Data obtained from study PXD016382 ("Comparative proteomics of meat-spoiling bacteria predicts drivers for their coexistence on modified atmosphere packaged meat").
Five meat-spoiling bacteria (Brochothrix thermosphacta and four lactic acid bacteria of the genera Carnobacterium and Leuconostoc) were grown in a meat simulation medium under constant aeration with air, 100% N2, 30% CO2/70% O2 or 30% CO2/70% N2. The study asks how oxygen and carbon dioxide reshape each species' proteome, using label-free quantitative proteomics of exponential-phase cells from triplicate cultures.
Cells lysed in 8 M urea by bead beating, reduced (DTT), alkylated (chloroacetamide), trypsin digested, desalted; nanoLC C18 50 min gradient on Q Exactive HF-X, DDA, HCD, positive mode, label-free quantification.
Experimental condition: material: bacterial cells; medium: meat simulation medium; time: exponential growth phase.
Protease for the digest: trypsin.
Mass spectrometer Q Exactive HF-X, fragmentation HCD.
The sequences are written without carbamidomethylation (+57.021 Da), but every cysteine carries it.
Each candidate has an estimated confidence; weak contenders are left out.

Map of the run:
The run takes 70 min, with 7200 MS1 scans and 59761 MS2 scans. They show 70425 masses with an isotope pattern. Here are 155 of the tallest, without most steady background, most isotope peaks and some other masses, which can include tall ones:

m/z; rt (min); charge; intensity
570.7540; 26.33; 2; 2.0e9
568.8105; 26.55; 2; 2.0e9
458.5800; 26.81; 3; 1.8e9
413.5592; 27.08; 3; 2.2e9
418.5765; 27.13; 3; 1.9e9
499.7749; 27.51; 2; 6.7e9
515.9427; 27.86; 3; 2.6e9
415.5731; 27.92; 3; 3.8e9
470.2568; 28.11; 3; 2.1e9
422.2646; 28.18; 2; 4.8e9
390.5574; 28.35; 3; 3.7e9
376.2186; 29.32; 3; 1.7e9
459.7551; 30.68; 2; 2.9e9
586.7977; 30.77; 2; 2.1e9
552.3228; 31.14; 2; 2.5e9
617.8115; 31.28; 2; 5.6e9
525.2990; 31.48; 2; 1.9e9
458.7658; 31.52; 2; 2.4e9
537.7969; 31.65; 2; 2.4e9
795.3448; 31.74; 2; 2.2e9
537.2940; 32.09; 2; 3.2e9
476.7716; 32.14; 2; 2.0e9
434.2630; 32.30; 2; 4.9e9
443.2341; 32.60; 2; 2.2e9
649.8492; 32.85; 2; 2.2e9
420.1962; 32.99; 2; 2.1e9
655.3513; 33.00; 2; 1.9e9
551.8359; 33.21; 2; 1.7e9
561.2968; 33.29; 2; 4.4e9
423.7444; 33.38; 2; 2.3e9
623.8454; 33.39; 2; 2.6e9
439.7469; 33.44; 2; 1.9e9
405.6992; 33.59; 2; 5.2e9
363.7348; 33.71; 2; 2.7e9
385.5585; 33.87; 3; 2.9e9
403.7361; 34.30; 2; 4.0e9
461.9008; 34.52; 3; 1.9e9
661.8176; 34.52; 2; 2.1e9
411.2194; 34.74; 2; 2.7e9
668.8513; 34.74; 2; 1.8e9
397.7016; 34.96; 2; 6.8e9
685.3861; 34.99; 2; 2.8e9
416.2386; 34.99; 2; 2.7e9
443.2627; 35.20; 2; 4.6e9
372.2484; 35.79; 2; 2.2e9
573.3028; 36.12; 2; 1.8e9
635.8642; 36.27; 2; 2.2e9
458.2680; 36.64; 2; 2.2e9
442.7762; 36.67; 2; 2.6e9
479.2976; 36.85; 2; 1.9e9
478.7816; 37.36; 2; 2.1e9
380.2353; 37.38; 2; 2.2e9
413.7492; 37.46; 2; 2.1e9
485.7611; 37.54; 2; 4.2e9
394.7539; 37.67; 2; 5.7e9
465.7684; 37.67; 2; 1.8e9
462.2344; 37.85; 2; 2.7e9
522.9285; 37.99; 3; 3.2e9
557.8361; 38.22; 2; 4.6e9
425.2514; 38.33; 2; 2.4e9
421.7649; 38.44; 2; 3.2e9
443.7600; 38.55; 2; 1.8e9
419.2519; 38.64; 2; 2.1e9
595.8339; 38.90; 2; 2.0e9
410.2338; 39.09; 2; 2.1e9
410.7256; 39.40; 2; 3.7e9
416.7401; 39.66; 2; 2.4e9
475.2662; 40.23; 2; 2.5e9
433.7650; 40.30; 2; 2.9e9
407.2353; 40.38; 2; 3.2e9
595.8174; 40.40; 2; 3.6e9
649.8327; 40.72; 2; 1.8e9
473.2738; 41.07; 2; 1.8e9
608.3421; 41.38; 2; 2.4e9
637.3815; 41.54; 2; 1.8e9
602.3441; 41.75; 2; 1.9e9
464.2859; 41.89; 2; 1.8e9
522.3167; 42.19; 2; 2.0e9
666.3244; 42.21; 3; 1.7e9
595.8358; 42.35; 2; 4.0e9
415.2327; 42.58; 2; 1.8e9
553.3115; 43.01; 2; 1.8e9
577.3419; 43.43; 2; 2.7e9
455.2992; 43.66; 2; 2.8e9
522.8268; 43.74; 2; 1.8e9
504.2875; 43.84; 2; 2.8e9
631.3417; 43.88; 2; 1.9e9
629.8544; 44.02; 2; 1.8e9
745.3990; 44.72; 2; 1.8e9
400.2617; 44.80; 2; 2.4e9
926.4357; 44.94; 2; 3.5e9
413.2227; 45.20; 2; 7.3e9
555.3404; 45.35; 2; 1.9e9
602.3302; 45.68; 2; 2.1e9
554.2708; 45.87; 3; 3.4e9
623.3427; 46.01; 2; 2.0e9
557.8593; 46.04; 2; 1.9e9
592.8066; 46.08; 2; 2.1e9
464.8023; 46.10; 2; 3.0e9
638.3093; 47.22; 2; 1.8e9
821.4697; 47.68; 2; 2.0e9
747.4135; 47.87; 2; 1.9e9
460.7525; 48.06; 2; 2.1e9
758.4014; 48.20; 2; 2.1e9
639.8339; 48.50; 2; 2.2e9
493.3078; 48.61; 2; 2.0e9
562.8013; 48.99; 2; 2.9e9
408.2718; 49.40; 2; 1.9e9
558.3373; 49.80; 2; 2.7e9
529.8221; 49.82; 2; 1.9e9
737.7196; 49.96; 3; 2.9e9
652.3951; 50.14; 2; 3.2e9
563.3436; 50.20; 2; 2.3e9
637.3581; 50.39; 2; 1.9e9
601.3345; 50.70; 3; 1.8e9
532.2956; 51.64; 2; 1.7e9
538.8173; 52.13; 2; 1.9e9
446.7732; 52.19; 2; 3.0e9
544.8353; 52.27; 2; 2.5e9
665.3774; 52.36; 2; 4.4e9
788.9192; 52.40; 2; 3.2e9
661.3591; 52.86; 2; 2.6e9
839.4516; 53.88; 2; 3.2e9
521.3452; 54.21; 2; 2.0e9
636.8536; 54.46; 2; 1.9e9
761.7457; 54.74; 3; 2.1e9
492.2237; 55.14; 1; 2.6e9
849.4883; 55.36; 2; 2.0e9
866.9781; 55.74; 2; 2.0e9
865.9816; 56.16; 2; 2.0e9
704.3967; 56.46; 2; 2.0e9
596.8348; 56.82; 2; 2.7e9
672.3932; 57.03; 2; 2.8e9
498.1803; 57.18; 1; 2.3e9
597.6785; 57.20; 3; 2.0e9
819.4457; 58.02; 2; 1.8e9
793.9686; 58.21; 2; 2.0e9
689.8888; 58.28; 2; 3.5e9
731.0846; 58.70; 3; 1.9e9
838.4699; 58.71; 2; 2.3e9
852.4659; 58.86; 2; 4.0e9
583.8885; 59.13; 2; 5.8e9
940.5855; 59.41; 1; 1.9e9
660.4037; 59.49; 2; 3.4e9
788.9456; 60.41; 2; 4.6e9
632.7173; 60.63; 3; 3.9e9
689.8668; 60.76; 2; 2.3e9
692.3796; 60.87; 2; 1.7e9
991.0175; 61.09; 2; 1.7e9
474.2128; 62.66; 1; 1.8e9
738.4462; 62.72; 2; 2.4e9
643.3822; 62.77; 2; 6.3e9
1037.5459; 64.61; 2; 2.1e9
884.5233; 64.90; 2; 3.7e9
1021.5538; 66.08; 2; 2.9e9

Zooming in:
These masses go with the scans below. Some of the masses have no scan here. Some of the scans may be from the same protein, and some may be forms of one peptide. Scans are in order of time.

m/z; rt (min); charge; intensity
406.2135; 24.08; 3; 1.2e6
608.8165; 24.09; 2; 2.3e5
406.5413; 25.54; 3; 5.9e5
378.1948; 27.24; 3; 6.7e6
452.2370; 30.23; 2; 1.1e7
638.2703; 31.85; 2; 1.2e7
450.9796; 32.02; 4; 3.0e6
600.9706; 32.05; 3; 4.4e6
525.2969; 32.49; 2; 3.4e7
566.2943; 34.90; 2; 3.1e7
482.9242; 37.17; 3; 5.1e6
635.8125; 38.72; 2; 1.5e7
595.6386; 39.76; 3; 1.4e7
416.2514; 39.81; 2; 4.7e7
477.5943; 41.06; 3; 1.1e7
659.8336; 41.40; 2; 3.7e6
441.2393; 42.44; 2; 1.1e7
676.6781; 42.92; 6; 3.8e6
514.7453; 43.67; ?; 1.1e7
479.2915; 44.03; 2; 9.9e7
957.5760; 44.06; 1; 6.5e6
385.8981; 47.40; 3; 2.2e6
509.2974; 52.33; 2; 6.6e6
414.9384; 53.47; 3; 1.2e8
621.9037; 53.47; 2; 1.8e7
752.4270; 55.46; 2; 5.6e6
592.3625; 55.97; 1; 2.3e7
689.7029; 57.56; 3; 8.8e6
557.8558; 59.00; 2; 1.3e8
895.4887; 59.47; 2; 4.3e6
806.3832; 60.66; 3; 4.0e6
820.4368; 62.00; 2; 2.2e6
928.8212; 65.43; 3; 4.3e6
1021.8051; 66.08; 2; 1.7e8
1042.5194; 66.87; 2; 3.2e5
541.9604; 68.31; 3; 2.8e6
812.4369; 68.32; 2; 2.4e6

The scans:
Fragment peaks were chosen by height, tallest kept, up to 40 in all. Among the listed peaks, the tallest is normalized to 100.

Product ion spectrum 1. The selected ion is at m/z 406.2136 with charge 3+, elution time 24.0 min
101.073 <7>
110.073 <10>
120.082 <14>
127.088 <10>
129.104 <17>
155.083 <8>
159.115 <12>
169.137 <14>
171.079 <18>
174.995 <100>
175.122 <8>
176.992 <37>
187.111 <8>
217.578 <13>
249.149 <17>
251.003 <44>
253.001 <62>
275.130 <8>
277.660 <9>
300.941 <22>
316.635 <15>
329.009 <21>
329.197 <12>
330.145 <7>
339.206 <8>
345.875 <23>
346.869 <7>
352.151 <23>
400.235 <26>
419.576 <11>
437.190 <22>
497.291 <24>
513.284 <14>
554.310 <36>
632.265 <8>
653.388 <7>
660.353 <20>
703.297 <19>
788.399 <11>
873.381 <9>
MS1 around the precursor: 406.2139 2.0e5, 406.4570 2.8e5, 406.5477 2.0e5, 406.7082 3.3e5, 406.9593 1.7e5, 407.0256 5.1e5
Candidates, best first: {"VSGNAQFATHGK": "90%"}
Protein: lipoate--protein ligase (lplJ, A0A1D2LUD1)
Fragment assignments:
513.284 → y(5)
660.353 → y(6)
788.399 → y(7)
187.111 → b(2)
159.115 → a(2)
110.073 → immonium H
120.082 → immonium F

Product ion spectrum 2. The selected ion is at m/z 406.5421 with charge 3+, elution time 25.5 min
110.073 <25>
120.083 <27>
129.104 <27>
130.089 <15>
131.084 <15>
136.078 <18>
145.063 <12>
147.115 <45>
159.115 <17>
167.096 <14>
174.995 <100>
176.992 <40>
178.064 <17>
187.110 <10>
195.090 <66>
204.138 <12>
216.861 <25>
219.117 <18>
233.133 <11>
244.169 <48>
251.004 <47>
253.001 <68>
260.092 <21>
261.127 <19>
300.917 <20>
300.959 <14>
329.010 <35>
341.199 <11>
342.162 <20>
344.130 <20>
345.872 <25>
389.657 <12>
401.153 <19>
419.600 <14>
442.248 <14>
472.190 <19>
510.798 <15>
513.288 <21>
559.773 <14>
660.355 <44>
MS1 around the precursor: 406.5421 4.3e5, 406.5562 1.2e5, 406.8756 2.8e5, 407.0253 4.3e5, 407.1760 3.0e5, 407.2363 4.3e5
Relative to scan 1, the neutral mass is about 0.99 Da heavier. Shared peaks include that scan's b(2), y(5) and y(6).
Candidates, best first: {"VSGN[Deamidated]AQFATHGK": "90%", "VSGNAQ[Deamidated]FATHGK": "10%"}
These differ only in where the modification sits.
Protein: lipoate--protein ligase (lplJ, A0A1D2LUD1)
Fragment assignments, assuming the first:
147.115 → y(1)
204.138 → y(2)
341.199 → y(3)
442.248 → y(4)
513.288 → y(5)
660.355 → y(6)
559.773 → y(11)++
187.110 → b(2)
129.104 → y(1)-H2O
130.089 → y(1)-NH3
159.115 → a(2)
260.092 → SGN[Deamidated] internal
110.073 → immonium H
120.083 → immonium F

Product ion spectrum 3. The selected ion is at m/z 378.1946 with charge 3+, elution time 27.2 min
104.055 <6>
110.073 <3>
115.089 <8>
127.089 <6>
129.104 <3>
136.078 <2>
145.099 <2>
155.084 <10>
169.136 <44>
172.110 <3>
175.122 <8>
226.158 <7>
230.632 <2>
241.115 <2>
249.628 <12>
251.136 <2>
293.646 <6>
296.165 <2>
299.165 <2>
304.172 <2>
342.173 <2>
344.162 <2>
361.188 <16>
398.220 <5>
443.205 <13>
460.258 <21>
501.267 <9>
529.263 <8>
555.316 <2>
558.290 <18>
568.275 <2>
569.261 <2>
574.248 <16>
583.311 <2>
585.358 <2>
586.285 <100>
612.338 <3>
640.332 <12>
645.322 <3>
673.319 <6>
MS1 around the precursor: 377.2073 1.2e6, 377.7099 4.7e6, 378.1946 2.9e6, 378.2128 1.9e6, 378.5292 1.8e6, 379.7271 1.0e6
Candidates, best first: {"GRNDMVVGER": "99%"}
Protein: lipoate--protein ligase (lplJ, A0A1D2LUD1)
Fragment assignments:
175.122 → y(1)
361.188 → y(3)
460.258 → y(4)
230.632 → y(4)++
443.205 → b(4)
574.248 → b(5)
673.319 → b(6)
344.162 → y(3)-NH3
645.322 → a(6)
104.055 → immonium M

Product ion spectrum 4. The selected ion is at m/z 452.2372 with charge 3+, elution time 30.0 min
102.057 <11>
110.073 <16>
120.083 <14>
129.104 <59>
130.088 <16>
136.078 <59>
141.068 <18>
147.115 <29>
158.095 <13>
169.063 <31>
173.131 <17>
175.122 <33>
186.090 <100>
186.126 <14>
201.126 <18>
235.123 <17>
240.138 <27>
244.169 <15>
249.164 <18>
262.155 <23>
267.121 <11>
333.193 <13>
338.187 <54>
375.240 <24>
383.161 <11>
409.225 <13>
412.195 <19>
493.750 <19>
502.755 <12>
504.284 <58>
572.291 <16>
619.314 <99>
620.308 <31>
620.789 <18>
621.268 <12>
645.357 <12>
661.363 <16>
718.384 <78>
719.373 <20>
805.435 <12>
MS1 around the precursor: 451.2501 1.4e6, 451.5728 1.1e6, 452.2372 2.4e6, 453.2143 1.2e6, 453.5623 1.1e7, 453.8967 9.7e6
Candidates, best first: none found

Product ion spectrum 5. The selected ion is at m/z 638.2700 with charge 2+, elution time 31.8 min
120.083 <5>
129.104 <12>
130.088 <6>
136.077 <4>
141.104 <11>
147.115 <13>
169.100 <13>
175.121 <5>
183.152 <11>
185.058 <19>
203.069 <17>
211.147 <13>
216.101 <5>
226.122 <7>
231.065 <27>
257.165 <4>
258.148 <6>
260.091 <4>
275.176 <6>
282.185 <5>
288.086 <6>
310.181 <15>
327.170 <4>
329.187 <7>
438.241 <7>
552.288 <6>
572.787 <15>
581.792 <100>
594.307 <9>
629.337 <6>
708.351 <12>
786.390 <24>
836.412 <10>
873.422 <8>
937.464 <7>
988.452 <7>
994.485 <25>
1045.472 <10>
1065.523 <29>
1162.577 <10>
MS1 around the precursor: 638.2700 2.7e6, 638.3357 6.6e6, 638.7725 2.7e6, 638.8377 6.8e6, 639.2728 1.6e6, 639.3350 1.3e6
Candidates, best first: {"DDGN[Deamidated]SFSNYQK": "99%"}
Protein: lipoate--protein ligase (lplJ, A0A1D2LUD1)
Fragment assignments:
147.115 → y(1)
275.176 → y(2)
438.241 → y(3)
552.288 → y(4)
786.390 → y(6)
873.422 → y(7)
988.452 → y(8)
1045.472 → y(9)
231.065 → b(2)
288.086 → b(3)
129.104 → y(1)-H2O
130.088 → y(1)-NH3
257.165 → y(2)-H2O
258.148 → y(2)-NH3
203.069 → a(2)
260.091 → a(3)
120.083 → immonium F
136.077 → immonium Y

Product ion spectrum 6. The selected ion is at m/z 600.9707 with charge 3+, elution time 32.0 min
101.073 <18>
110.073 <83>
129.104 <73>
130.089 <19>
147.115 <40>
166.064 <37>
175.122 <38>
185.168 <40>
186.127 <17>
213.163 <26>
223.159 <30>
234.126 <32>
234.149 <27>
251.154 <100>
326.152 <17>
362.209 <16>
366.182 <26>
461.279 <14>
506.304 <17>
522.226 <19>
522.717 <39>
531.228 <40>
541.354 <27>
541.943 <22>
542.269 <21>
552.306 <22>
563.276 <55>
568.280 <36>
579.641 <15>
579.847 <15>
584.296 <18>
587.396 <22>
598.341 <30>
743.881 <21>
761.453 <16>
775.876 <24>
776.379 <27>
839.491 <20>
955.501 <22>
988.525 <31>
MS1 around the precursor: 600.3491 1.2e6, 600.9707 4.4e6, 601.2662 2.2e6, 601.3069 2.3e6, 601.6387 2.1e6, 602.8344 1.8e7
Candidates, best first: {"LHDFSQSM[Oxidation]LQHVQSK": "99%"}
Protein: Toxic anion resistance protein (yaaN, A0A1D2LUV1)
Fragment assignments:
147.115 → y(1)
234.149 → y(2)
362.209 → y(3)
461.279 → y(4)
598.341 → y(5)
839.491 → y(7)
775.876 → y(13)++
563.276 → y(14)+++
251.154 → b(2)
366.182 → b(3)
129.104 → y(1)-H2O
130.089 → y(1)-NH3
743.881 → y(13)-CH4SO++
223.159 → a(2)
579.641 → precursor-CH4SO+++
101.073 → immonium Q
110.073 → immonium H
776.379 → y(13)++ M+1

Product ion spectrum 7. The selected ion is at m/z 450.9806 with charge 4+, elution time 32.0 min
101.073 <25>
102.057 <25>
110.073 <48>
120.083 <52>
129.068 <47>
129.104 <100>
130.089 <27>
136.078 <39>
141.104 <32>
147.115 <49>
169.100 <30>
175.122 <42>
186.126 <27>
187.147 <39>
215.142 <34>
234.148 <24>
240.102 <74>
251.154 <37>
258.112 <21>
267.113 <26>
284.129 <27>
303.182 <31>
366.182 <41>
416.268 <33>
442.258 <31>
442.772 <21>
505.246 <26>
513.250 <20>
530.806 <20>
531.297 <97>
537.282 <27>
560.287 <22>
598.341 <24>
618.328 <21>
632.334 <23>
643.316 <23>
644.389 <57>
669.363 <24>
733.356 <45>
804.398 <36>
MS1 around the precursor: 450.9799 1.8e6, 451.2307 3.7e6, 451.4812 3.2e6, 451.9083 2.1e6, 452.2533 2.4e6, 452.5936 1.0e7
Same neutral mass as scan 6, at another charge and at about the same time. Recurring here: that scan's b(2), b(3), y(1), y(2) and y(5).
Candidates, best first: {"LHDFSQSM[Oxidation]LQHVQSK": "99%"}
Protein: Toxic anion resistance protein (yaaN, A0A1D2LUV1)
Fragment assignments:
147.115 → y(1)
234.148 → y(2)
598.341 → y(5)
537.282 → y(9)++
251.154 → b(2)
366.182 → b(3)
513.250 → b(4)
129.104 → y(1)-H2O
130.089 → y(1)-NH3
101.073 → immonium Q
110.073 → immonium H
120.083 → immonium F

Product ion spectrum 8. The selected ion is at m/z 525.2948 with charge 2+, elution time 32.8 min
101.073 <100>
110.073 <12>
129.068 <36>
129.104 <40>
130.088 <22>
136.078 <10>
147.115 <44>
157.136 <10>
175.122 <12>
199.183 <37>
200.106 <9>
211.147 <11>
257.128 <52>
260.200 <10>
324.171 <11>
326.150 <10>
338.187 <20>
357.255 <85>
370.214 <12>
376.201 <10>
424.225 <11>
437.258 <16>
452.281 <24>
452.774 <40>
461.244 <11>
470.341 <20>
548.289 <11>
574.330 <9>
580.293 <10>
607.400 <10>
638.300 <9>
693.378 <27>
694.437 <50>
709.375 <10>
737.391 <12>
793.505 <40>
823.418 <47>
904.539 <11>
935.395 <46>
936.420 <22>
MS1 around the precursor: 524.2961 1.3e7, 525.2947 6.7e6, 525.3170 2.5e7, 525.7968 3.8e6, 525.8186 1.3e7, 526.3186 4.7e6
Candidates, best first: {"LAQYIGQEK": "90%"}
Protein: Holliday junction branch migration complex subunit RuvB (ruvB, A0A1D2KC19)
Fragment assignments:
147.115 → y(1)
461.244 → y(4)
574.330 → y(5)
737.391 → y(6)
130.088 → y(1)-NH3
424.225 → y(7)-H2O++
157.136 → a(2)
136.078 → immonium Y

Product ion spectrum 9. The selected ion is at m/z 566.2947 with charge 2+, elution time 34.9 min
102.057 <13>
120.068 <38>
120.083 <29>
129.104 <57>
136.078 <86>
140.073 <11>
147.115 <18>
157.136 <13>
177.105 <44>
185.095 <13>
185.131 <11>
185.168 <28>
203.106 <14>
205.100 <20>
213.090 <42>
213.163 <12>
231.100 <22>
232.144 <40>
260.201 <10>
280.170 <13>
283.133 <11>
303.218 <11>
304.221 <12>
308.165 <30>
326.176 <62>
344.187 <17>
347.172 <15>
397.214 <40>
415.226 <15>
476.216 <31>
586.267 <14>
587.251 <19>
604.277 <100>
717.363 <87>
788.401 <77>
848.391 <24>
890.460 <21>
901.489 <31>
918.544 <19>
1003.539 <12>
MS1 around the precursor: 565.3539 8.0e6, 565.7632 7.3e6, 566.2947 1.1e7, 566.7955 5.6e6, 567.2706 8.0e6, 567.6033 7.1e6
Candidates, best first: {"ETLAIQEDGR": "99%"}
Protein: Toxic anion resistance protein (yaaN, A0A1D2LUV1)
Fragment assignments:
232.144 → y(2)
347.172 → y(3)
476.216 → y(4)
604.277 → y(5)
717.363 → y(6)
788.401 → y(7)
901.489 → y(8)
231.100 → b(2)
344.187 → b(3)
415.226 → b(4)
586.267 → y(5)-H2O
587.251 → y(5)-NH3
213.090 → b(2)-H2O
326.176 → b(3)-H2O
397.214 → b(4)-H2O
102.057 → a(1)
203.106 → a(2)
157.136 → LA-CO internal
185.131 → LA internal

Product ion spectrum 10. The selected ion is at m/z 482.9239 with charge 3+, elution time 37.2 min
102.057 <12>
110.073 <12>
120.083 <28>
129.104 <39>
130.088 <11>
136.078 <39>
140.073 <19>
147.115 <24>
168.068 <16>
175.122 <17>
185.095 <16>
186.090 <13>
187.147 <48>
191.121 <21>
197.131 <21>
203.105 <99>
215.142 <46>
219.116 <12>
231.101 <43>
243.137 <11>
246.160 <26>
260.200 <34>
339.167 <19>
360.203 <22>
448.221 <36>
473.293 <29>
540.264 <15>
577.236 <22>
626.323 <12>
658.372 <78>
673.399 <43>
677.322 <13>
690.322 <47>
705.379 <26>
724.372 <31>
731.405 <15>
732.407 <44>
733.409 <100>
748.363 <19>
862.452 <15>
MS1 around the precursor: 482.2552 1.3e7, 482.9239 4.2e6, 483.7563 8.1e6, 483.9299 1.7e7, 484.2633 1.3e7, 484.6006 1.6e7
Candidates, best first: {"KM[Oxidation]ADDLVGQINAR": "99%"}
Protein: Toxic anion resistance protein (yaaN, A0A1D2LUV1)
Fragment assignments:
175.122 → y(1)
246.160 → y(2)
360.203 → y(3)
473.293 → y(4)
658.372 → y(6)
577.236 → b(5)
690.322 → b(6)
626.323 → b(6)-CH4SO

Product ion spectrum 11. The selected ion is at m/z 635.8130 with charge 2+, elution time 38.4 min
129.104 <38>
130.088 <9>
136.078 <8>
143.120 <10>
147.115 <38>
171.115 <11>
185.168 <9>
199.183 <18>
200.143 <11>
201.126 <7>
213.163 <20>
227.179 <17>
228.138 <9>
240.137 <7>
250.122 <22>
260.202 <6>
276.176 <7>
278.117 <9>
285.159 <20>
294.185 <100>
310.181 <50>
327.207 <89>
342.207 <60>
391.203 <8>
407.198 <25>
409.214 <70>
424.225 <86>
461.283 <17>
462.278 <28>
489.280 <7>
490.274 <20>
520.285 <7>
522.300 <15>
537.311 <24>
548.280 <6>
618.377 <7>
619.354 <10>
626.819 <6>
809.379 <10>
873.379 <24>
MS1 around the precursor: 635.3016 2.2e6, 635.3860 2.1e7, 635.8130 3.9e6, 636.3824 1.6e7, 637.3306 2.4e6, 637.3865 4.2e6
Candidates, best first: {"VANISEFM[Oxidation]SEK": "90%"}
Protein: lipoate--protein ligase (lplJ, A0A1D2LUD1)
Fragment assignments:
147.115 → y(1)
873.379 → y(7)
171.115 → b(2)
285.159 → b(3)
130.088 → y(1)-NH3
143.120 → a(2)

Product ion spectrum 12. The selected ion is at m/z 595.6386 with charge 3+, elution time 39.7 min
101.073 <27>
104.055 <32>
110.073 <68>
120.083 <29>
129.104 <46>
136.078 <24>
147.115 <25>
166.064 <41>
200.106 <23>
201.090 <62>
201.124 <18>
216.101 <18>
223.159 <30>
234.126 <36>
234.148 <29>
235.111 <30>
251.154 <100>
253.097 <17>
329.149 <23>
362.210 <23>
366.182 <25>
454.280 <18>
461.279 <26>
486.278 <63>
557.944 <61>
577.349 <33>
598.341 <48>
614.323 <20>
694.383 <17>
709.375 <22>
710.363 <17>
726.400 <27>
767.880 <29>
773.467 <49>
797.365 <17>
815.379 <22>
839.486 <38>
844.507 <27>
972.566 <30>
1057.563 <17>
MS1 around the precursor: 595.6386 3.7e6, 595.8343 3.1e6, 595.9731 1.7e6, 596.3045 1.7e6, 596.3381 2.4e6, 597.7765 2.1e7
Compared with scan 6, this peptide measures about 16.00 Da lighter. Recurring here: scan 6's b(2), b(3), y(1), y(2), y(3), y(4), y(5) and y(7). Moved by the same mass, divided by the ion's charge: that scan's y(13)++ to 767.880, y(14)+++ to 557.944.
Candidates, best first: {"LHDFSQSMLQHVQSK": "99%"}
Protein: Toxic anion resistance protein (yaaN, A0A1D2LUV1)
Fragment assignments:
147.115 → y(1)
234.148 → y(2)
362.210 → y(3)
461.279 → y(4)
598.341 → y(5)
726.400 → y(6)
839.486 → y(7)
1057.563 → y(9)
710.363 → y(12)++
767.880 → y(13)++
557.944 → y(14)+++
251.154 → b(2)
366.182 → b(3)
815.379 → b(7)
129.104 → y(1)-H2O
709.375 → y(6)-NH3
797.365 → b(7)-H2O
223.159 → a(2)
216.101 → SQ internal
235.111 → FS internal
253.097 → HD internal
101.073 → immonium Q
104.055 → immonium M
110.073 → immonium H
120.083 → immonium F
Probably mixed in: KVSVYPVAQEA, 2+, precursor 595.83. Ions: y(6) 614.323, b(7) 773.467, b(8) 844.507, b(9) 972.566

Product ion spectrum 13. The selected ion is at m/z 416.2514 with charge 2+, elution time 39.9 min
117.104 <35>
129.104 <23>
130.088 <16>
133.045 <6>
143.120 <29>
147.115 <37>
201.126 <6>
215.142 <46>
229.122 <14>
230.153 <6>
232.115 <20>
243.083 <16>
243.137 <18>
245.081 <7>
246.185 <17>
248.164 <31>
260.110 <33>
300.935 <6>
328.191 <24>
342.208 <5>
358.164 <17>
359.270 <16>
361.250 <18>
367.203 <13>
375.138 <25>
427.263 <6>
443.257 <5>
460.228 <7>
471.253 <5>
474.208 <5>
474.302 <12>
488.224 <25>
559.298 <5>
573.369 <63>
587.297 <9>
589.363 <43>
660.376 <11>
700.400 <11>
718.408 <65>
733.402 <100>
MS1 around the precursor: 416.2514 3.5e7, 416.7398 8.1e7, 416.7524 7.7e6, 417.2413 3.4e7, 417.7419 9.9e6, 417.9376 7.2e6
Candidates, best first: {"IEDILTK": "95%"}
Protein: Toxic anion resistance protein (yaaN, A0A1D2LUV1)
Fragment assignments:
147.115 → y(1)
248.164 → y(2)
361.250 → y(3)
589.363 → y(5)
718.408 → y(6)
243.137 → b(2)
358.164 → b(3)
471.253 → b(4)
129.104 → y(1)-H2O
130.088 → y(1)-NH3
230.153 → y(2)-H2O
700.400 → y(6)-H2O
215.142 → a(2)
443.257 → a(4)
342.208 → DIL internal
Probably mixed in: VCVDLVK, 2+, precursor 416.74. Ions: y(2) 246.185, b(2) 260.110, y(3) 359.270, b(4) 474.208, y(4) 474.302, y(5) 573.369, b(5) 587.297, y(6) 733.402

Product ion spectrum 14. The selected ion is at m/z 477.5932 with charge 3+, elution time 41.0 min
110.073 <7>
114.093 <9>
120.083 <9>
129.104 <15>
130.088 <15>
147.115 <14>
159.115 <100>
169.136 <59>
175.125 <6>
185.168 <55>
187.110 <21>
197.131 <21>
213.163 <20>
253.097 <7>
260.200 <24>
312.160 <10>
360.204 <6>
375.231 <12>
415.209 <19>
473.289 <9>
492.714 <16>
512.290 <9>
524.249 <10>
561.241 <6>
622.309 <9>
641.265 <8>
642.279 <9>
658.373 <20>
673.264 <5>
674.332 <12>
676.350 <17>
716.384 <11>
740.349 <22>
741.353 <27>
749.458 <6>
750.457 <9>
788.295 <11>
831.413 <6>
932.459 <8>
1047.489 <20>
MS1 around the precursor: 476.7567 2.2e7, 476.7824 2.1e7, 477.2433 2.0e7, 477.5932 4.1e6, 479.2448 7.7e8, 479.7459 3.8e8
Compared with scan 10, this peptide measures about 15.99 Da lighter. Shared peaks include scan 10's y(3), y(4) and y(6). Moved by the same mass: scan 10's b(5) to 561.241.
Candidates, best first: {"KMADDLVGQINAR": "90%"}
Protein: Toxic anion resistance protein (yaaN, A0A1D2LUV1)
Fragment assignments:
360.204 → y(3)
473.289 → y(4)
658.373 → y(6)
561.241 → b(5)

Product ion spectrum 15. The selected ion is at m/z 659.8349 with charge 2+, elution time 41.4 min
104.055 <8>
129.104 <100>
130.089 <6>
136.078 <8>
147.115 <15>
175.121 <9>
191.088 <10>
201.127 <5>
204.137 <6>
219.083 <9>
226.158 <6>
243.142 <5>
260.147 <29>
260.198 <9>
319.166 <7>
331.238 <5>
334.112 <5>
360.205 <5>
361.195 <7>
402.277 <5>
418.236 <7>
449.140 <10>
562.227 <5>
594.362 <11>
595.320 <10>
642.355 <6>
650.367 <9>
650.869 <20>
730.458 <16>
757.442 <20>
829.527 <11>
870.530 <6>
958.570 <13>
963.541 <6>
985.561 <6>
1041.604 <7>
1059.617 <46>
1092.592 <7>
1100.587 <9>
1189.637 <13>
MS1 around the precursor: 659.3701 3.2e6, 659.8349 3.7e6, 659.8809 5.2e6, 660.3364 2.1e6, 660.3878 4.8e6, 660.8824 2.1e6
Relative to scan 10, the neutral mass is about 128.09 Da lighter. Shared peaks include scan 10's y(1) and y(3). Shifted by that mass: scan 10's b(5) to 449.140 (b(4) here), b(6) to 562.227 (b(5) here).
Candidates, best first: {"M[Oxidation]ADDLVGQINAR": "99%"}
Protein: Toxic anion resistance protein (yaaN, A0A1D2LUV1)
Fragment assignments:
175.121 → y(1)
360.205 → y(3)
757.442 → y(7)
870.530 → y(8)
985.561 → y(9)
1100.587 → y(10)
219.083 → b(2)
334.112 → b(3)
449.140 → b(4)
562.227 → b(5)
191.088 → a(2)
104.055 → immonium M

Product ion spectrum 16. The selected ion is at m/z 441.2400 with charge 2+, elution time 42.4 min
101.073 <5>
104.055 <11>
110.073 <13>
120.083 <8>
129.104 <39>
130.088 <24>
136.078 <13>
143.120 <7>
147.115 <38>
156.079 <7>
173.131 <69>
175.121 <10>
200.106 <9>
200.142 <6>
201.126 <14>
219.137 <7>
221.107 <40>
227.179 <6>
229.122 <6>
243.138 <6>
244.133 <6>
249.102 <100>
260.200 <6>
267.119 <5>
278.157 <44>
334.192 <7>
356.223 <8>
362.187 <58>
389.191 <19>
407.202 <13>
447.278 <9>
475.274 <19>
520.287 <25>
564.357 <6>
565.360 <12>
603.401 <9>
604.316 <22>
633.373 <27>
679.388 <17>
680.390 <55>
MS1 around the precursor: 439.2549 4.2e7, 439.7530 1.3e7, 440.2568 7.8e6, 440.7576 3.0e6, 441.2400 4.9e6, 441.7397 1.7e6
Candidates, best first: {"[Gln->pyro-Glu]-QHLLEMK": "99%"}
Protein: Toxic anion resistance protein (yaaN, A0A1D2LUV1)
Fragment assignments:
147.115 → y(1)
278.157 → y(2)
407.202 → y(3)
520.287 → y(4)
633.373 → y(5)
249.102 → b(2)
362.187 → b(3)
475.274 → b(4)
604.316 → b(5)
129.104 → y(1)-H2O
130.088 → y(1)-NH3
389.191 → y(3)-H2O
221.107 → a(2)
334.192 → a(3)
447.278 → a(4)
227.179 → LL internal
243.138 → LE internal
356.223 → LLE internal
101.073 → immonium Q
104.055 → immonium M
110.073 → immonium H

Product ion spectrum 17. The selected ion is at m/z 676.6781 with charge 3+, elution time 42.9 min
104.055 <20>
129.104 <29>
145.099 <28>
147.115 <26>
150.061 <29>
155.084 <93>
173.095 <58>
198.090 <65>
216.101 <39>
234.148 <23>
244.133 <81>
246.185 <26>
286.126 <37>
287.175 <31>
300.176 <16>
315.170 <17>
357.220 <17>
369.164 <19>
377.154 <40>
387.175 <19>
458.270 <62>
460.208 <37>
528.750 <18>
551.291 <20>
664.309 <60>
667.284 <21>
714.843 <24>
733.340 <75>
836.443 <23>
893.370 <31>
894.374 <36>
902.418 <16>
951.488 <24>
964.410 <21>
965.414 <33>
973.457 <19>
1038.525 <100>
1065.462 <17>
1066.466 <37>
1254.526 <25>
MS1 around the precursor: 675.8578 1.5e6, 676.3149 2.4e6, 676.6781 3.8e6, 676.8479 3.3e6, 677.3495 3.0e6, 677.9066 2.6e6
Candidates, best first: {"TAAILETPLEGNASHEM[Oxidation]AR with an M+1 precursor": "80%"}
Protein: Holliday junction branch migration complex subunit RuvB (ruvB, A0A1D2KC19), if the peptide is right
Fragment assignments:
664.309 → y(12)++
714.843 → y(13)++
173.095 → b(2)
244.133 → b(3)
357.220 → b(4)
155.084 → b(2)-H2O
145.099 → a(2)
104.055 → immonium M

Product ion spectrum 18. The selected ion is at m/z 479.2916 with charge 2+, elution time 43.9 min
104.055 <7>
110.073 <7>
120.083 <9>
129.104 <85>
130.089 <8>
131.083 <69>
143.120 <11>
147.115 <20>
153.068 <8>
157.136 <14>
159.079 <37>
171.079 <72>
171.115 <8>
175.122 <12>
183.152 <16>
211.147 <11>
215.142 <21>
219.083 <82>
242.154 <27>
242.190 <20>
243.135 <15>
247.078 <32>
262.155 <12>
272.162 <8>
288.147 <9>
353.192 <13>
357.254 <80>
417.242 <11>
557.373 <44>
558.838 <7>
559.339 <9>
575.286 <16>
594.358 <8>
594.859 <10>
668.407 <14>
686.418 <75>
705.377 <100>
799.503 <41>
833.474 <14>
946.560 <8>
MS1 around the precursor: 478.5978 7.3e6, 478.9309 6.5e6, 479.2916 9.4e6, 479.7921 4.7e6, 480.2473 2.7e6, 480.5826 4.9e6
Candidates, best first: {"SAIESLPIK": "99%"}
Protein: lipoate--protein ligase (lplJ, A0A1D2LUD1)
Fragment assignments:
147.115 → y(1)
357.254 → y(3)
557.373 → y(5)
686.418 → y(6)
799.503 → y(7)
159.079 → b(2)
272.162 → b(3)
129.104 → y(1)-H2O
130.089 → y(1)-NH3
242.190 → y(2)-H2O
668.407 → y(6)-H2O
131.083 → a(2)

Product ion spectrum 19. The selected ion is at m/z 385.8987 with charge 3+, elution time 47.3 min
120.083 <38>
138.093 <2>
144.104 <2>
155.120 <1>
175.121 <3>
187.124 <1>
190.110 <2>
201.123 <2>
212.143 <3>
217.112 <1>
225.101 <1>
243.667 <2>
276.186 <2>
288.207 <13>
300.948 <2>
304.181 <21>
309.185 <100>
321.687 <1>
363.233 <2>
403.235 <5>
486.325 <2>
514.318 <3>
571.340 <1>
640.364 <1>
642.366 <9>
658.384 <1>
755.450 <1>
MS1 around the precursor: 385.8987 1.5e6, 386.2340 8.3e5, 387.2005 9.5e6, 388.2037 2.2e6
Candidates, best first: {"RFPIGS[Dehydrated]IDIR": "80%"}
Protein: lipoate--protein ligase (lplJ, A0A1D2LUD1), if the peptide is right
Fragment assignments:
175.121 → y(1)
288.207 → y(2)
403.235 → y(3)
642.366 → y(6)
321.687 → y(6)++
755.450 → y(7)
304.181 → b(2)
201.123 → b(3)++
514.318 → b(4)
571.340 → b(5)
640.364 → b(6)
276.186 → a(2)
486.325 → a(4)
120.083 → immonium F

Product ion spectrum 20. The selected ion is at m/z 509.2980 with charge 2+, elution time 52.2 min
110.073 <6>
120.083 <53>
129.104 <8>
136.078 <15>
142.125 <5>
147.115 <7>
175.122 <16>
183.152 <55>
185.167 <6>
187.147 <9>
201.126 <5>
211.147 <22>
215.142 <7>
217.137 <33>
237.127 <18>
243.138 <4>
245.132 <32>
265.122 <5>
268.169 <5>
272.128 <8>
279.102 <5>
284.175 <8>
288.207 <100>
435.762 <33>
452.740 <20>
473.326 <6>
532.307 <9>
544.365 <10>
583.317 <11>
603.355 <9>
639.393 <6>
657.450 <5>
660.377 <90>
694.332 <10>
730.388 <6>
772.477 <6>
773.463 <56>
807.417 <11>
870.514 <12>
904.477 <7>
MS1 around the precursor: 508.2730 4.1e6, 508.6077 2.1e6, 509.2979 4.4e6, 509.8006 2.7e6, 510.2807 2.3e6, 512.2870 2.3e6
Candidates, best first: {"FPIGSIDIR": "99%"}
Protein: lipoate--protein ligase (lplJ, A0A1D2LUD1)
Fragment assignments:
175.122 → y(1)
288.207 → y(2)
603.355 → y(5)
660.377 → y(6)
773.463 → y(7)
870.514 → y(8)
435.762 → y(8)++
245.132 → b(2)
730.388 → b(7)
217.137 → a(2)
183.152 → PI-CO internal
201.126 → SI internal
211.147 → PI internal
268.169 → PIG internal
583.317 → PIGSID internal
120.083 → immonium F

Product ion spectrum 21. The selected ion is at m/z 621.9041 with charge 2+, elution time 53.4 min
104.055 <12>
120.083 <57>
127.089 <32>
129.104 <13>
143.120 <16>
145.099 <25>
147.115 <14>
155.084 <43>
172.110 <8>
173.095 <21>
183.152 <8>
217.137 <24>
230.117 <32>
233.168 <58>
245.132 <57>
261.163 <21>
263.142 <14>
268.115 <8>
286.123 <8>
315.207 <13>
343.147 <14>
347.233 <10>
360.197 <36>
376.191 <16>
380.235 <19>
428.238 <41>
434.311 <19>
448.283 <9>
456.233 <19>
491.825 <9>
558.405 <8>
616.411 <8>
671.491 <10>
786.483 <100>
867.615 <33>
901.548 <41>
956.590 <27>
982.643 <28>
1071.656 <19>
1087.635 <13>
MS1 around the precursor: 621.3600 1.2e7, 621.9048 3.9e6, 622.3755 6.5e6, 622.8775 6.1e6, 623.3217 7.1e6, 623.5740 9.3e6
Candidates, best first: {"FLDPVIVALKK": "99%"}
Protein: lipoate--protein ligase (lplJ, A0A1D2LUD1)
Fragment assignments:
147.115 → y(1)
558.405 → y(5)
671.491 → y(6)
867.615 → y(8)
434.311 → y(8)++
982.643 → y(9)
491.825 → y(9)++
261.163 → b(2)
376.191 → b(3)
129.104 → y(1)-H2O
233.168 → a(2)
120.083 → immonium F
Probably mixed in: GPMGLPQLTSIK, 2+, precursor 621.36. Ions: b(2) 155.084, b(4) 343.147, y(3) 347.233, y(4) 448.283, b(5) 456.233, y(7) 786.483, y(9) 956.590, y(10) 1087.635

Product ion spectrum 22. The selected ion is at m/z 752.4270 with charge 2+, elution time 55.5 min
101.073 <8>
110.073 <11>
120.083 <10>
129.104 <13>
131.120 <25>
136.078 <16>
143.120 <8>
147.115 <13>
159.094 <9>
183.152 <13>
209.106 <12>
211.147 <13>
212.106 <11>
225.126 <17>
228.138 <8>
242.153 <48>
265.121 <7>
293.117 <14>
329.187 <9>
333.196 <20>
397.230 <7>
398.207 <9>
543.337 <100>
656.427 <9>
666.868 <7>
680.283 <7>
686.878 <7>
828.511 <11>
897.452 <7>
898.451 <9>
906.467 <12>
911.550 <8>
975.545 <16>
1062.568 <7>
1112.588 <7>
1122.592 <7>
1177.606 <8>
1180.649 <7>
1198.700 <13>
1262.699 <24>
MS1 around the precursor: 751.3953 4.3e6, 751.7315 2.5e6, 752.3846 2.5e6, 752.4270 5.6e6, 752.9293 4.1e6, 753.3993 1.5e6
Candidates, best first: {"IQSSIM[Oxidation]TAIPLWK": "99%"}
Protein: Toxic anion resistance protein (yaaN, A0A1D2LUV1)
Fragment assignments:
147.115 → y(1)
333.196 → y(2)
543.337 → y(4)
656.427 → y(5)
828.511 → y(7)
975.545 → y(8)
1262.699 → y(11)
242.153 → b(2)
329.187 → b(3)
129.104 → y(1)-H2O
911.550 → y(8)-CH4SO
1198.700 → y(11)-CH4SO
686.878 → y(12)-H2O++
225.126 → b(2)-NH3
398.207 → b(4)-H2O
183.152 → IP-CO internal
211.147 → IP internal
397.230 → PLW internal
101.073 → immonium Q
159.094 → immonium W

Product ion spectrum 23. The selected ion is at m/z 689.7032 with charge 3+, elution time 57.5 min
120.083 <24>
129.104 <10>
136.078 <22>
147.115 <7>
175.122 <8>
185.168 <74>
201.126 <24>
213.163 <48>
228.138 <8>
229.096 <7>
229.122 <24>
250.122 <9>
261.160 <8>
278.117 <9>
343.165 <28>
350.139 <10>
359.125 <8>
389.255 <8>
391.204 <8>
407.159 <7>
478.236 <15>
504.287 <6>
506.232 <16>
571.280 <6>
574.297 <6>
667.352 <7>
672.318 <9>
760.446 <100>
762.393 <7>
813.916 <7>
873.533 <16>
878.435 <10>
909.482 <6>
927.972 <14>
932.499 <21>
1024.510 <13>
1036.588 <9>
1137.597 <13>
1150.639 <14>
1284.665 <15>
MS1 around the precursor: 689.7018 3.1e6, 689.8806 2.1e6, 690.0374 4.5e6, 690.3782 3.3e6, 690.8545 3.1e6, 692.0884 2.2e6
Candidates, best first: {"VLVEDNLFLDELYDKNK": "99%"}
Protein: Toxic anion resistance protein (yaaN, A0A1D2LUV1)
Fragment assignments:
147.115 → y(1)
261.160 → y(2)
389.255 → y(3)
504.287 → y(4)
667.352 → y(5)
909.482 → y(7)
1024.510 → y(8)
1137.597 → y(9)
1284.665 → y(10)
813.916 → y(13)++
878.435 → y(14)++
927.972 → y(15)++
213.163 → b(2)
129.104 → y(1)-H2O
185.168 → a(2)
201.126 → VE-CO internal
228.138 → NL internal
229.122 → VE internal
343.165 → DNL internal
359.125 → EDN internal
120.083 → immonium F
136.078 → immonium Y

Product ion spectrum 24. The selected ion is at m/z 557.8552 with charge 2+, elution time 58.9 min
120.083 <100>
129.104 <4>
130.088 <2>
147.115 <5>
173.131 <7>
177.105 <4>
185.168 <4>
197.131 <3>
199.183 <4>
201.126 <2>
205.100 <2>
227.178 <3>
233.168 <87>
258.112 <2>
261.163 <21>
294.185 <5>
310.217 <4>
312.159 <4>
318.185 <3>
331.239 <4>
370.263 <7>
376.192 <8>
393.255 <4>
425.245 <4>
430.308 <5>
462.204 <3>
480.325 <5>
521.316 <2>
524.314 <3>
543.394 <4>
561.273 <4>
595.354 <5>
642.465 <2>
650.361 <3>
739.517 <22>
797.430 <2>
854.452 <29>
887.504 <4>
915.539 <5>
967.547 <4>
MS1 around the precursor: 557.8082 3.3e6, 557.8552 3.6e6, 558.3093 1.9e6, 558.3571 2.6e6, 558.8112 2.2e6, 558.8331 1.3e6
Relative to scan 21, the neutral mass is about 128.10 Da lighter. Recurring here: scan 21's b(2), b(3) and y(1). Moved by the same mass, divided by the ion's charge: that scan's y(5) to 430.308 (y(4) here), y(6) to 543.394 (y(5) here), y(8) to 739.517 (y(7) here), y(8)++ to 370.263 (y(7)++ here).
Candidates, best first: {"FLDPVIVALK": "99%"}
Protein: lipoate--protein ligase (lplJ, A0A1D2LUD1)
Fragment assignments:
147.115 → y(1)
331.239 → y(3)
430.308 → y(4)
543.394 → y(5)
642.465 → y(6)
739.517 → y(7)
370.263 → y(7)++
261.163 → b(2)
376.192 → b(3)
129.104 → y(1)-H2O
130.088 → y(1)-NH3
233.168 → a(2)
197.131 → PV internal
310.217 → PVI internal
312.159 → DPV internal
425.245 → LDPV internal
480.325 → PVIVA internal
120.083 → immonium F
Probably mixed in: FLGFEQVFK, 2+, precursor 557.81. Ions: y(2) 294.185, b(3) 318.185, y(3) 393.255, y(4) 521.316, y(5) 650.361, y(6) 797.430, y(7) 854.452

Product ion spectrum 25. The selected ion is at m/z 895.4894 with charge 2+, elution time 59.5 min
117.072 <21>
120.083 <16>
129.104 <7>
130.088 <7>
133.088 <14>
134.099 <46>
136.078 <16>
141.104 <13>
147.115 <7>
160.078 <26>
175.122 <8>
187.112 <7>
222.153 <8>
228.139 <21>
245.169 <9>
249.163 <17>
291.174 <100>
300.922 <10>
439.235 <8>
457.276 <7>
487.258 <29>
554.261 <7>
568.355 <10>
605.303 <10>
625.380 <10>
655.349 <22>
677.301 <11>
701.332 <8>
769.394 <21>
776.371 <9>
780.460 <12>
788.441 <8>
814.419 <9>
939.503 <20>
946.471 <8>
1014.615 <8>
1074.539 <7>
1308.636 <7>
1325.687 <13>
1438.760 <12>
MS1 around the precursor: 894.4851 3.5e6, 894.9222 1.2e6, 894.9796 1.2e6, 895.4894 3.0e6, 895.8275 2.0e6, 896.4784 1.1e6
Candidates, best first: {"[Gln->pyro-Glu]-QEALDHVLLYGPPGLGK": "90%"}
Protein: Holliday junction branch migration complex subunit RuvB (ruvB, A0A1D2KC19)
Fragment assignments:
147.115 → y(1)
568.355 → y(6)
625.380 → y(7)
788.441 → y(8)
1014.615 → y(10)
677.301 → b(6)
776.371 → b(7)
129.104 → y(1)-H2O
130.088 → y(1)-NH3
187.112 → y(2)-NH3
136.078 → immonium Y

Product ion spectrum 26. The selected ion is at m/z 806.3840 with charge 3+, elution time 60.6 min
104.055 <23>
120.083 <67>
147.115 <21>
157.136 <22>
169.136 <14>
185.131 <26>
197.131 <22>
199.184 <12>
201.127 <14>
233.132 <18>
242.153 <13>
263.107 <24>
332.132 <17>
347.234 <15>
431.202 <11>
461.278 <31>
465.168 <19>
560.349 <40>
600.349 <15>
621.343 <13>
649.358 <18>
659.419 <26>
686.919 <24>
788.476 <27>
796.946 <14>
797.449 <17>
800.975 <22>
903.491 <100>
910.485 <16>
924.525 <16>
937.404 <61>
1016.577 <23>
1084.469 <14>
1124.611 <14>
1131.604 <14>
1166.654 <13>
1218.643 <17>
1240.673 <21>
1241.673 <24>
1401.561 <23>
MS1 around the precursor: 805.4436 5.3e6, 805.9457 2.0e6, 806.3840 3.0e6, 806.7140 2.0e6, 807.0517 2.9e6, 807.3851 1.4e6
Candidates, best first: {"M[Oxidation]YSHGTLMFDSDIDEVVNSLK": "65%", "MYSHGTLM[Oxidation]FDSDIDEVVNSLK": "35%"}
These differ only in where the modification sits.
Protein: lipoate--protein ligase (lplJ, A0A1D2LUD1)
Fragment assignments, assuming the first:
147.115 → y(1)
347.234 → y(3)
461.278 → y(4)
560.349 → y(5)
659.419 → y(6)
903.491 → y(8)
1016.577 → y(9)
1131.604 → y(10)
1218.643 → y(11)
937.404 → b(8)
1084.469 → b(9)
1401.561 → b(12)
201.127 → SL internal
263.107 → FD internal
465.168 → FDSD internal
104.055 → immonium M
120.083 → immonium F
Probably mixed in: EMAIELFKPFVMR, 2+, precursor 805.94. Ions: b(3) 332.132, y(5) 649.358, y(7) 924.525, y(9) 1166.654

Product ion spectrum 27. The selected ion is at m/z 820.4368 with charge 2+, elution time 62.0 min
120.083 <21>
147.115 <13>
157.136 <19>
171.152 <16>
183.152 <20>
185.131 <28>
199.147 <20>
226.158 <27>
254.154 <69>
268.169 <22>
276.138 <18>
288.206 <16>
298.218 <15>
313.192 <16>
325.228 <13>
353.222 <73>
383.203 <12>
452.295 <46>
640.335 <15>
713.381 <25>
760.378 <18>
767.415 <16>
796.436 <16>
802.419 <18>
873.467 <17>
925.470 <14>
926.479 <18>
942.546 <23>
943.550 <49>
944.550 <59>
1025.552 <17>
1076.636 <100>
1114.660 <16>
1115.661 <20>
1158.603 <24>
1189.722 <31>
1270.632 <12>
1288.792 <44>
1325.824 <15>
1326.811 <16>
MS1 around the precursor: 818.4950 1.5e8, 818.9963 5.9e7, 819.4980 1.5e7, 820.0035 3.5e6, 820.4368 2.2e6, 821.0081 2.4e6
Candidates, best first: {"DVGPIGDIITDLM[Oxidation]HK": "90%"}
Protein: Toxic anion resistance protein (yaaN, A0A1D2LUV1)
Fragment assignments:
147.115 → y(1)
760.378 → y(6)
873.467 → y(7)
1158.603 → y(10)
713.381 → y(13)++
767.415 → b(8)

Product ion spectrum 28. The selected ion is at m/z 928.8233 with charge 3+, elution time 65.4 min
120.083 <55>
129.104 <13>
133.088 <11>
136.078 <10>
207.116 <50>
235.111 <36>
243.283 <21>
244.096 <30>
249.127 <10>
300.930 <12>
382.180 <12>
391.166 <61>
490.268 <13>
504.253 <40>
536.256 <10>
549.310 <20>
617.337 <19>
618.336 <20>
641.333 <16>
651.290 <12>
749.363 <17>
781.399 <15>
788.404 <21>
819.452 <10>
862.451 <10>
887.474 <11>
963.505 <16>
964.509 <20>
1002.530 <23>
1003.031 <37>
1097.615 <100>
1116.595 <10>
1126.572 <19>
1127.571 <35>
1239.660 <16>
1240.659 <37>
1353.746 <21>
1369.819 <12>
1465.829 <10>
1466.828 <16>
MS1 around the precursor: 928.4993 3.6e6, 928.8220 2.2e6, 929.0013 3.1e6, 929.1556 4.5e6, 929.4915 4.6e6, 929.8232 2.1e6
Candidates, best first: {"SFFTANIFGYGGGPASIPLVFHEVEK": "90%"}
Protein: Chromate transporter (chrA, A0A1D2L423)
Fragment assignments:
641.333 → y(5)
788.404 → y(6)
887.474 → y(7)
1097.615 → y(9)
549.310 → y(9)++
1465.829 → y(13)
1002.530 → y(19)++
235.111 → b(2)
382.180 → b(3)
781.399 → b(7)
129.104 → y(1)-H2O
536.256 → b(5)-H2O
651.290 → b(6)-NH3
207.116 → a(2)
249.127 → FT internal
120.083 → immonium F
136.078 → immonium Y
1003.031 → y(19)++ M+1
1466.828 → y(13) M+1

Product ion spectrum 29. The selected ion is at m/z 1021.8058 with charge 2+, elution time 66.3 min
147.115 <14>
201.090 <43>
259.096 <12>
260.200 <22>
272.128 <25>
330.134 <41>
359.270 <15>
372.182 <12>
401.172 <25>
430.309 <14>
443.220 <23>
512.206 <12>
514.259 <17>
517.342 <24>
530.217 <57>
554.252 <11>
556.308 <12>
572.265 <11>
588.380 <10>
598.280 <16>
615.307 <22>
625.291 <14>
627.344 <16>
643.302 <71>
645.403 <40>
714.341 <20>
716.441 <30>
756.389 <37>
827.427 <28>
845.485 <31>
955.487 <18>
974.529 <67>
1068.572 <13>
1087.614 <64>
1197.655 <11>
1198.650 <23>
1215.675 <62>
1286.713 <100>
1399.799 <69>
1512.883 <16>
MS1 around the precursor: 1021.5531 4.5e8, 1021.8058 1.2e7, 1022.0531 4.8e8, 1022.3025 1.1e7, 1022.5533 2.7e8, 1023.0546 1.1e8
Candidates, best first: not identified

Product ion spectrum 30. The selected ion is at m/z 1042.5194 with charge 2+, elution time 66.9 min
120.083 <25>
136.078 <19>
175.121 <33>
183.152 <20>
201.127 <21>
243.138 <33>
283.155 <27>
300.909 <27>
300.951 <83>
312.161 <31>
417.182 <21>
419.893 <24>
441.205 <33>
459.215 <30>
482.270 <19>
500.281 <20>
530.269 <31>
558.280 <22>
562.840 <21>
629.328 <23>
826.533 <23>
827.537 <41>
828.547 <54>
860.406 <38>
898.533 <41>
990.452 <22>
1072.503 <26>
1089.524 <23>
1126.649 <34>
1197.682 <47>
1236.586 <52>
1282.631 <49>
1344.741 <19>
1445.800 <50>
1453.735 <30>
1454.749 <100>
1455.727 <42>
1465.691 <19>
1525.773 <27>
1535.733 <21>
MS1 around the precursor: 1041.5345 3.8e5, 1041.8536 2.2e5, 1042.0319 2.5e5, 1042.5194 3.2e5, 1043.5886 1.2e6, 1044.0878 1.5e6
Candidates, best first: unidentified

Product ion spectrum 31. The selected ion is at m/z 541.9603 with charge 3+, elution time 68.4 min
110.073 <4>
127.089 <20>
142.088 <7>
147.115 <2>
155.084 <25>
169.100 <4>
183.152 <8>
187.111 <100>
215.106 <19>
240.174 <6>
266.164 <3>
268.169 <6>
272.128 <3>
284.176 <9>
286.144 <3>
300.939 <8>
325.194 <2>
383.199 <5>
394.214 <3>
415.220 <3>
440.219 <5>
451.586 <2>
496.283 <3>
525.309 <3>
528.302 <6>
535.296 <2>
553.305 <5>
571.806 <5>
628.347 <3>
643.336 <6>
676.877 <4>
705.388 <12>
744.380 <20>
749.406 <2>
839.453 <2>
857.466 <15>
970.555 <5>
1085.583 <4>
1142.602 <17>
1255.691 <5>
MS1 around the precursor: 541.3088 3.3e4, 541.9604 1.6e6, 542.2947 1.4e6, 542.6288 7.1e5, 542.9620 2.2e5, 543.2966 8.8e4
Relative to scan 27, the neutral mass is about 16.00 Da lighter. The peaks in common include scan 27's y(1). Shifted by that mass, divided by the ion's charge: that scan's y(6) to 744.380, y(7) to 857.466, y(10) to 1142.602, y(13)++ to 705.388.
Candidates, best first: {"DVGPIGDIITDLMHK": "99%"}
Protein: Toxic anion resistance protein (yaaN, A0A1D2LUV1)
Fragment assignments:
147.115 → y(1)
284.176 → y(2)
415.220 → y(3)
528.302 → y(4)
643.336 → y(5)
744.380 → y(6)
857.466 → y(7)
970.555 → y(8)
1085.583 → y(9)
1142.602 → y(10)
571.806 → y(10)++
1255.691 → y(11)
628.347 → y(11)++
676.877 → y(12)++
451.586 → y(12)+++
705.388 → y(13)++
215.106 → b(2)
272.128 → b(3)
266.164 → y(2)-H2O
839.453 → y(7)-H2O
187.111 → a(2)
127.089 → GP-CO internal
155.084 → GP internal
268.169 → GPI internal
286.144 → IGD internal
325.194 → GPIG internal
383.199 → PIGD internal
496.283 → PIGDI internal
110.073 → immonium H

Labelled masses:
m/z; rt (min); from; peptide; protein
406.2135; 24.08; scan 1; VSGNAQFATHGK; lplJ
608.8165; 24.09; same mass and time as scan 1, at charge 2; VSGNAQFATHGK; lplJ
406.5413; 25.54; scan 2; VSGN[Deamidated]AQFATHGK (site uncertain); lplJ
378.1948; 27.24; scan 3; GRNDMVVGER; lplJ
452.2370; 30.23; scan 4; unassigned; -
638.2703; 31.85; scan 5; DDGN[Deamidated]SFSNYQK; lplJ
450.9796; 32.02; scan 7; LHDFSQSM[Oxidation]LQHVQSK; yaaN
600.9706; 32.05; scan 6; LHDFSQSM[Oxidation]LQHVQSK; yaaN
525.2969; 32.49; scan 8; LAQYIGQEK; ruvB
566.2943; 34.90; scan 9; ETLAIQEDGR; yaaN
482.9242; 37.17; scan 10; KM[Oxidation]ADDLVGQINAR; yaaN
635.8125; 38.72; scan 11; VANISEFM[Oxidation]SEK; lplJ
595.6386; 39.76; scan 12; LHDFSQSMLQHVQSK; yaaN
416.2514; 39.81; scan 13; IEDILTK; yaaN
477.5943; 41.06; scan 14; KMADDLVGQINAR; yaaN
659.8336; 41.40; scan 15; M[Oxidation]ADDLVGQINAR; yaaN
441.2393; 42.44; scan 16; [Gln->pyro-Glu]-QHLLEMK; yaaN
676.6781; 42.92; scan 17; TAAILETPLEGNASHEM[Oxidation]AR with an M+1 precursor (uncertain); ruvB, if the peptide is right
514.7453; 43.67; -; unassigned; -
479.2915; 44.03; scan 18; SAIESLPIK; lplJ
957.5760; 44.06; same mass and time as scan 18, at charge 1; SAIESLPIK; lplJ
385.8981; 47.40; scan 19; RFPIGS[Dehydrated]IDIR (uncertain); lplJ, if the peptide is right
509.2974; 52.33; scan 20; FPIGSIDIR; lplJ
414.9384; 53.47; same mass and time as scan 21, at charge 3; FLDPVIVALKK; lplJ
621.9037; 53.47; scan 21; FLDPVIVALKK; lplJ
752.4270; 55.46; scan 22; IQSSIM[Oxidation]TAIPLWK; yaaN
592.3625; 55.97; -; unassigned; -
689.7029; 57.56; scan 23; VLVEDNLFLDELYDKNK; yaaN
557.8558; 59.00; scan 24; FLDPVIVALK; lplJ
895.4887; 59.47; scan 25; [Gln->pyro-Glu]-QEALDHVLLYGPPGLGK; ruvB
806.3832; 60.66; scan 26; M[Oxidation]YSHGTLMFDSDIDEVVNSLK (site uncertain); lplJ
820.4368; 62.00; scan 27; DVGPIGDIITDLM[Oxidation]HK; yaaN
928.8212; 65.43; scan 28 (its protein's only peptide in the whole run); SFFTANIFGYGGGPASIPLVFHEVEK; chrA (rests on one peptide)
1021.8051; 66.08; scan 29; unassigned; -
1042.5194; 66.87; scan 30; unassigned; -
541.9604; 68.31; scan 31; DVGPIGDIITDLMHK; yaaN
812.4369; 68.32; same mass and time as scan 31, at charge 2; DVGPIGDIITDLMHK; yaaN

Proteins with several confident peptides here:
- Scans 1, 2, 3, 5, 11, 18, 20, 21, 24 and 26: 9 peptides of lipoate--protein ligase (lplJ, A0A1D2LUD1). These scans cover residues 91-112, 121-130, 132-164, 182-192, 257-265 and 307-315 of its 331 residues. Scan 19 may belong here too.
- Scans 6, 7, 9, 10, 12, 13, 14, 15, 16, 22, 23, 27 and 31: 9 peptides of Toxic anion resistance protein (yaaN, A0A1D2LUV1). These scans cover residues 56-68, 84-113, 167-183, 200-206, 272-284, 355-364 and 383-389 of its 389 residues.
- Scans 8 and 25: 2 peptides of Holliday junction branch migration complex subunit RuvB (ruvB, A0A1D2KC19). These scans cover residues 26-34 and 50-66 of its 331 residues. Scan 17 may belong here too.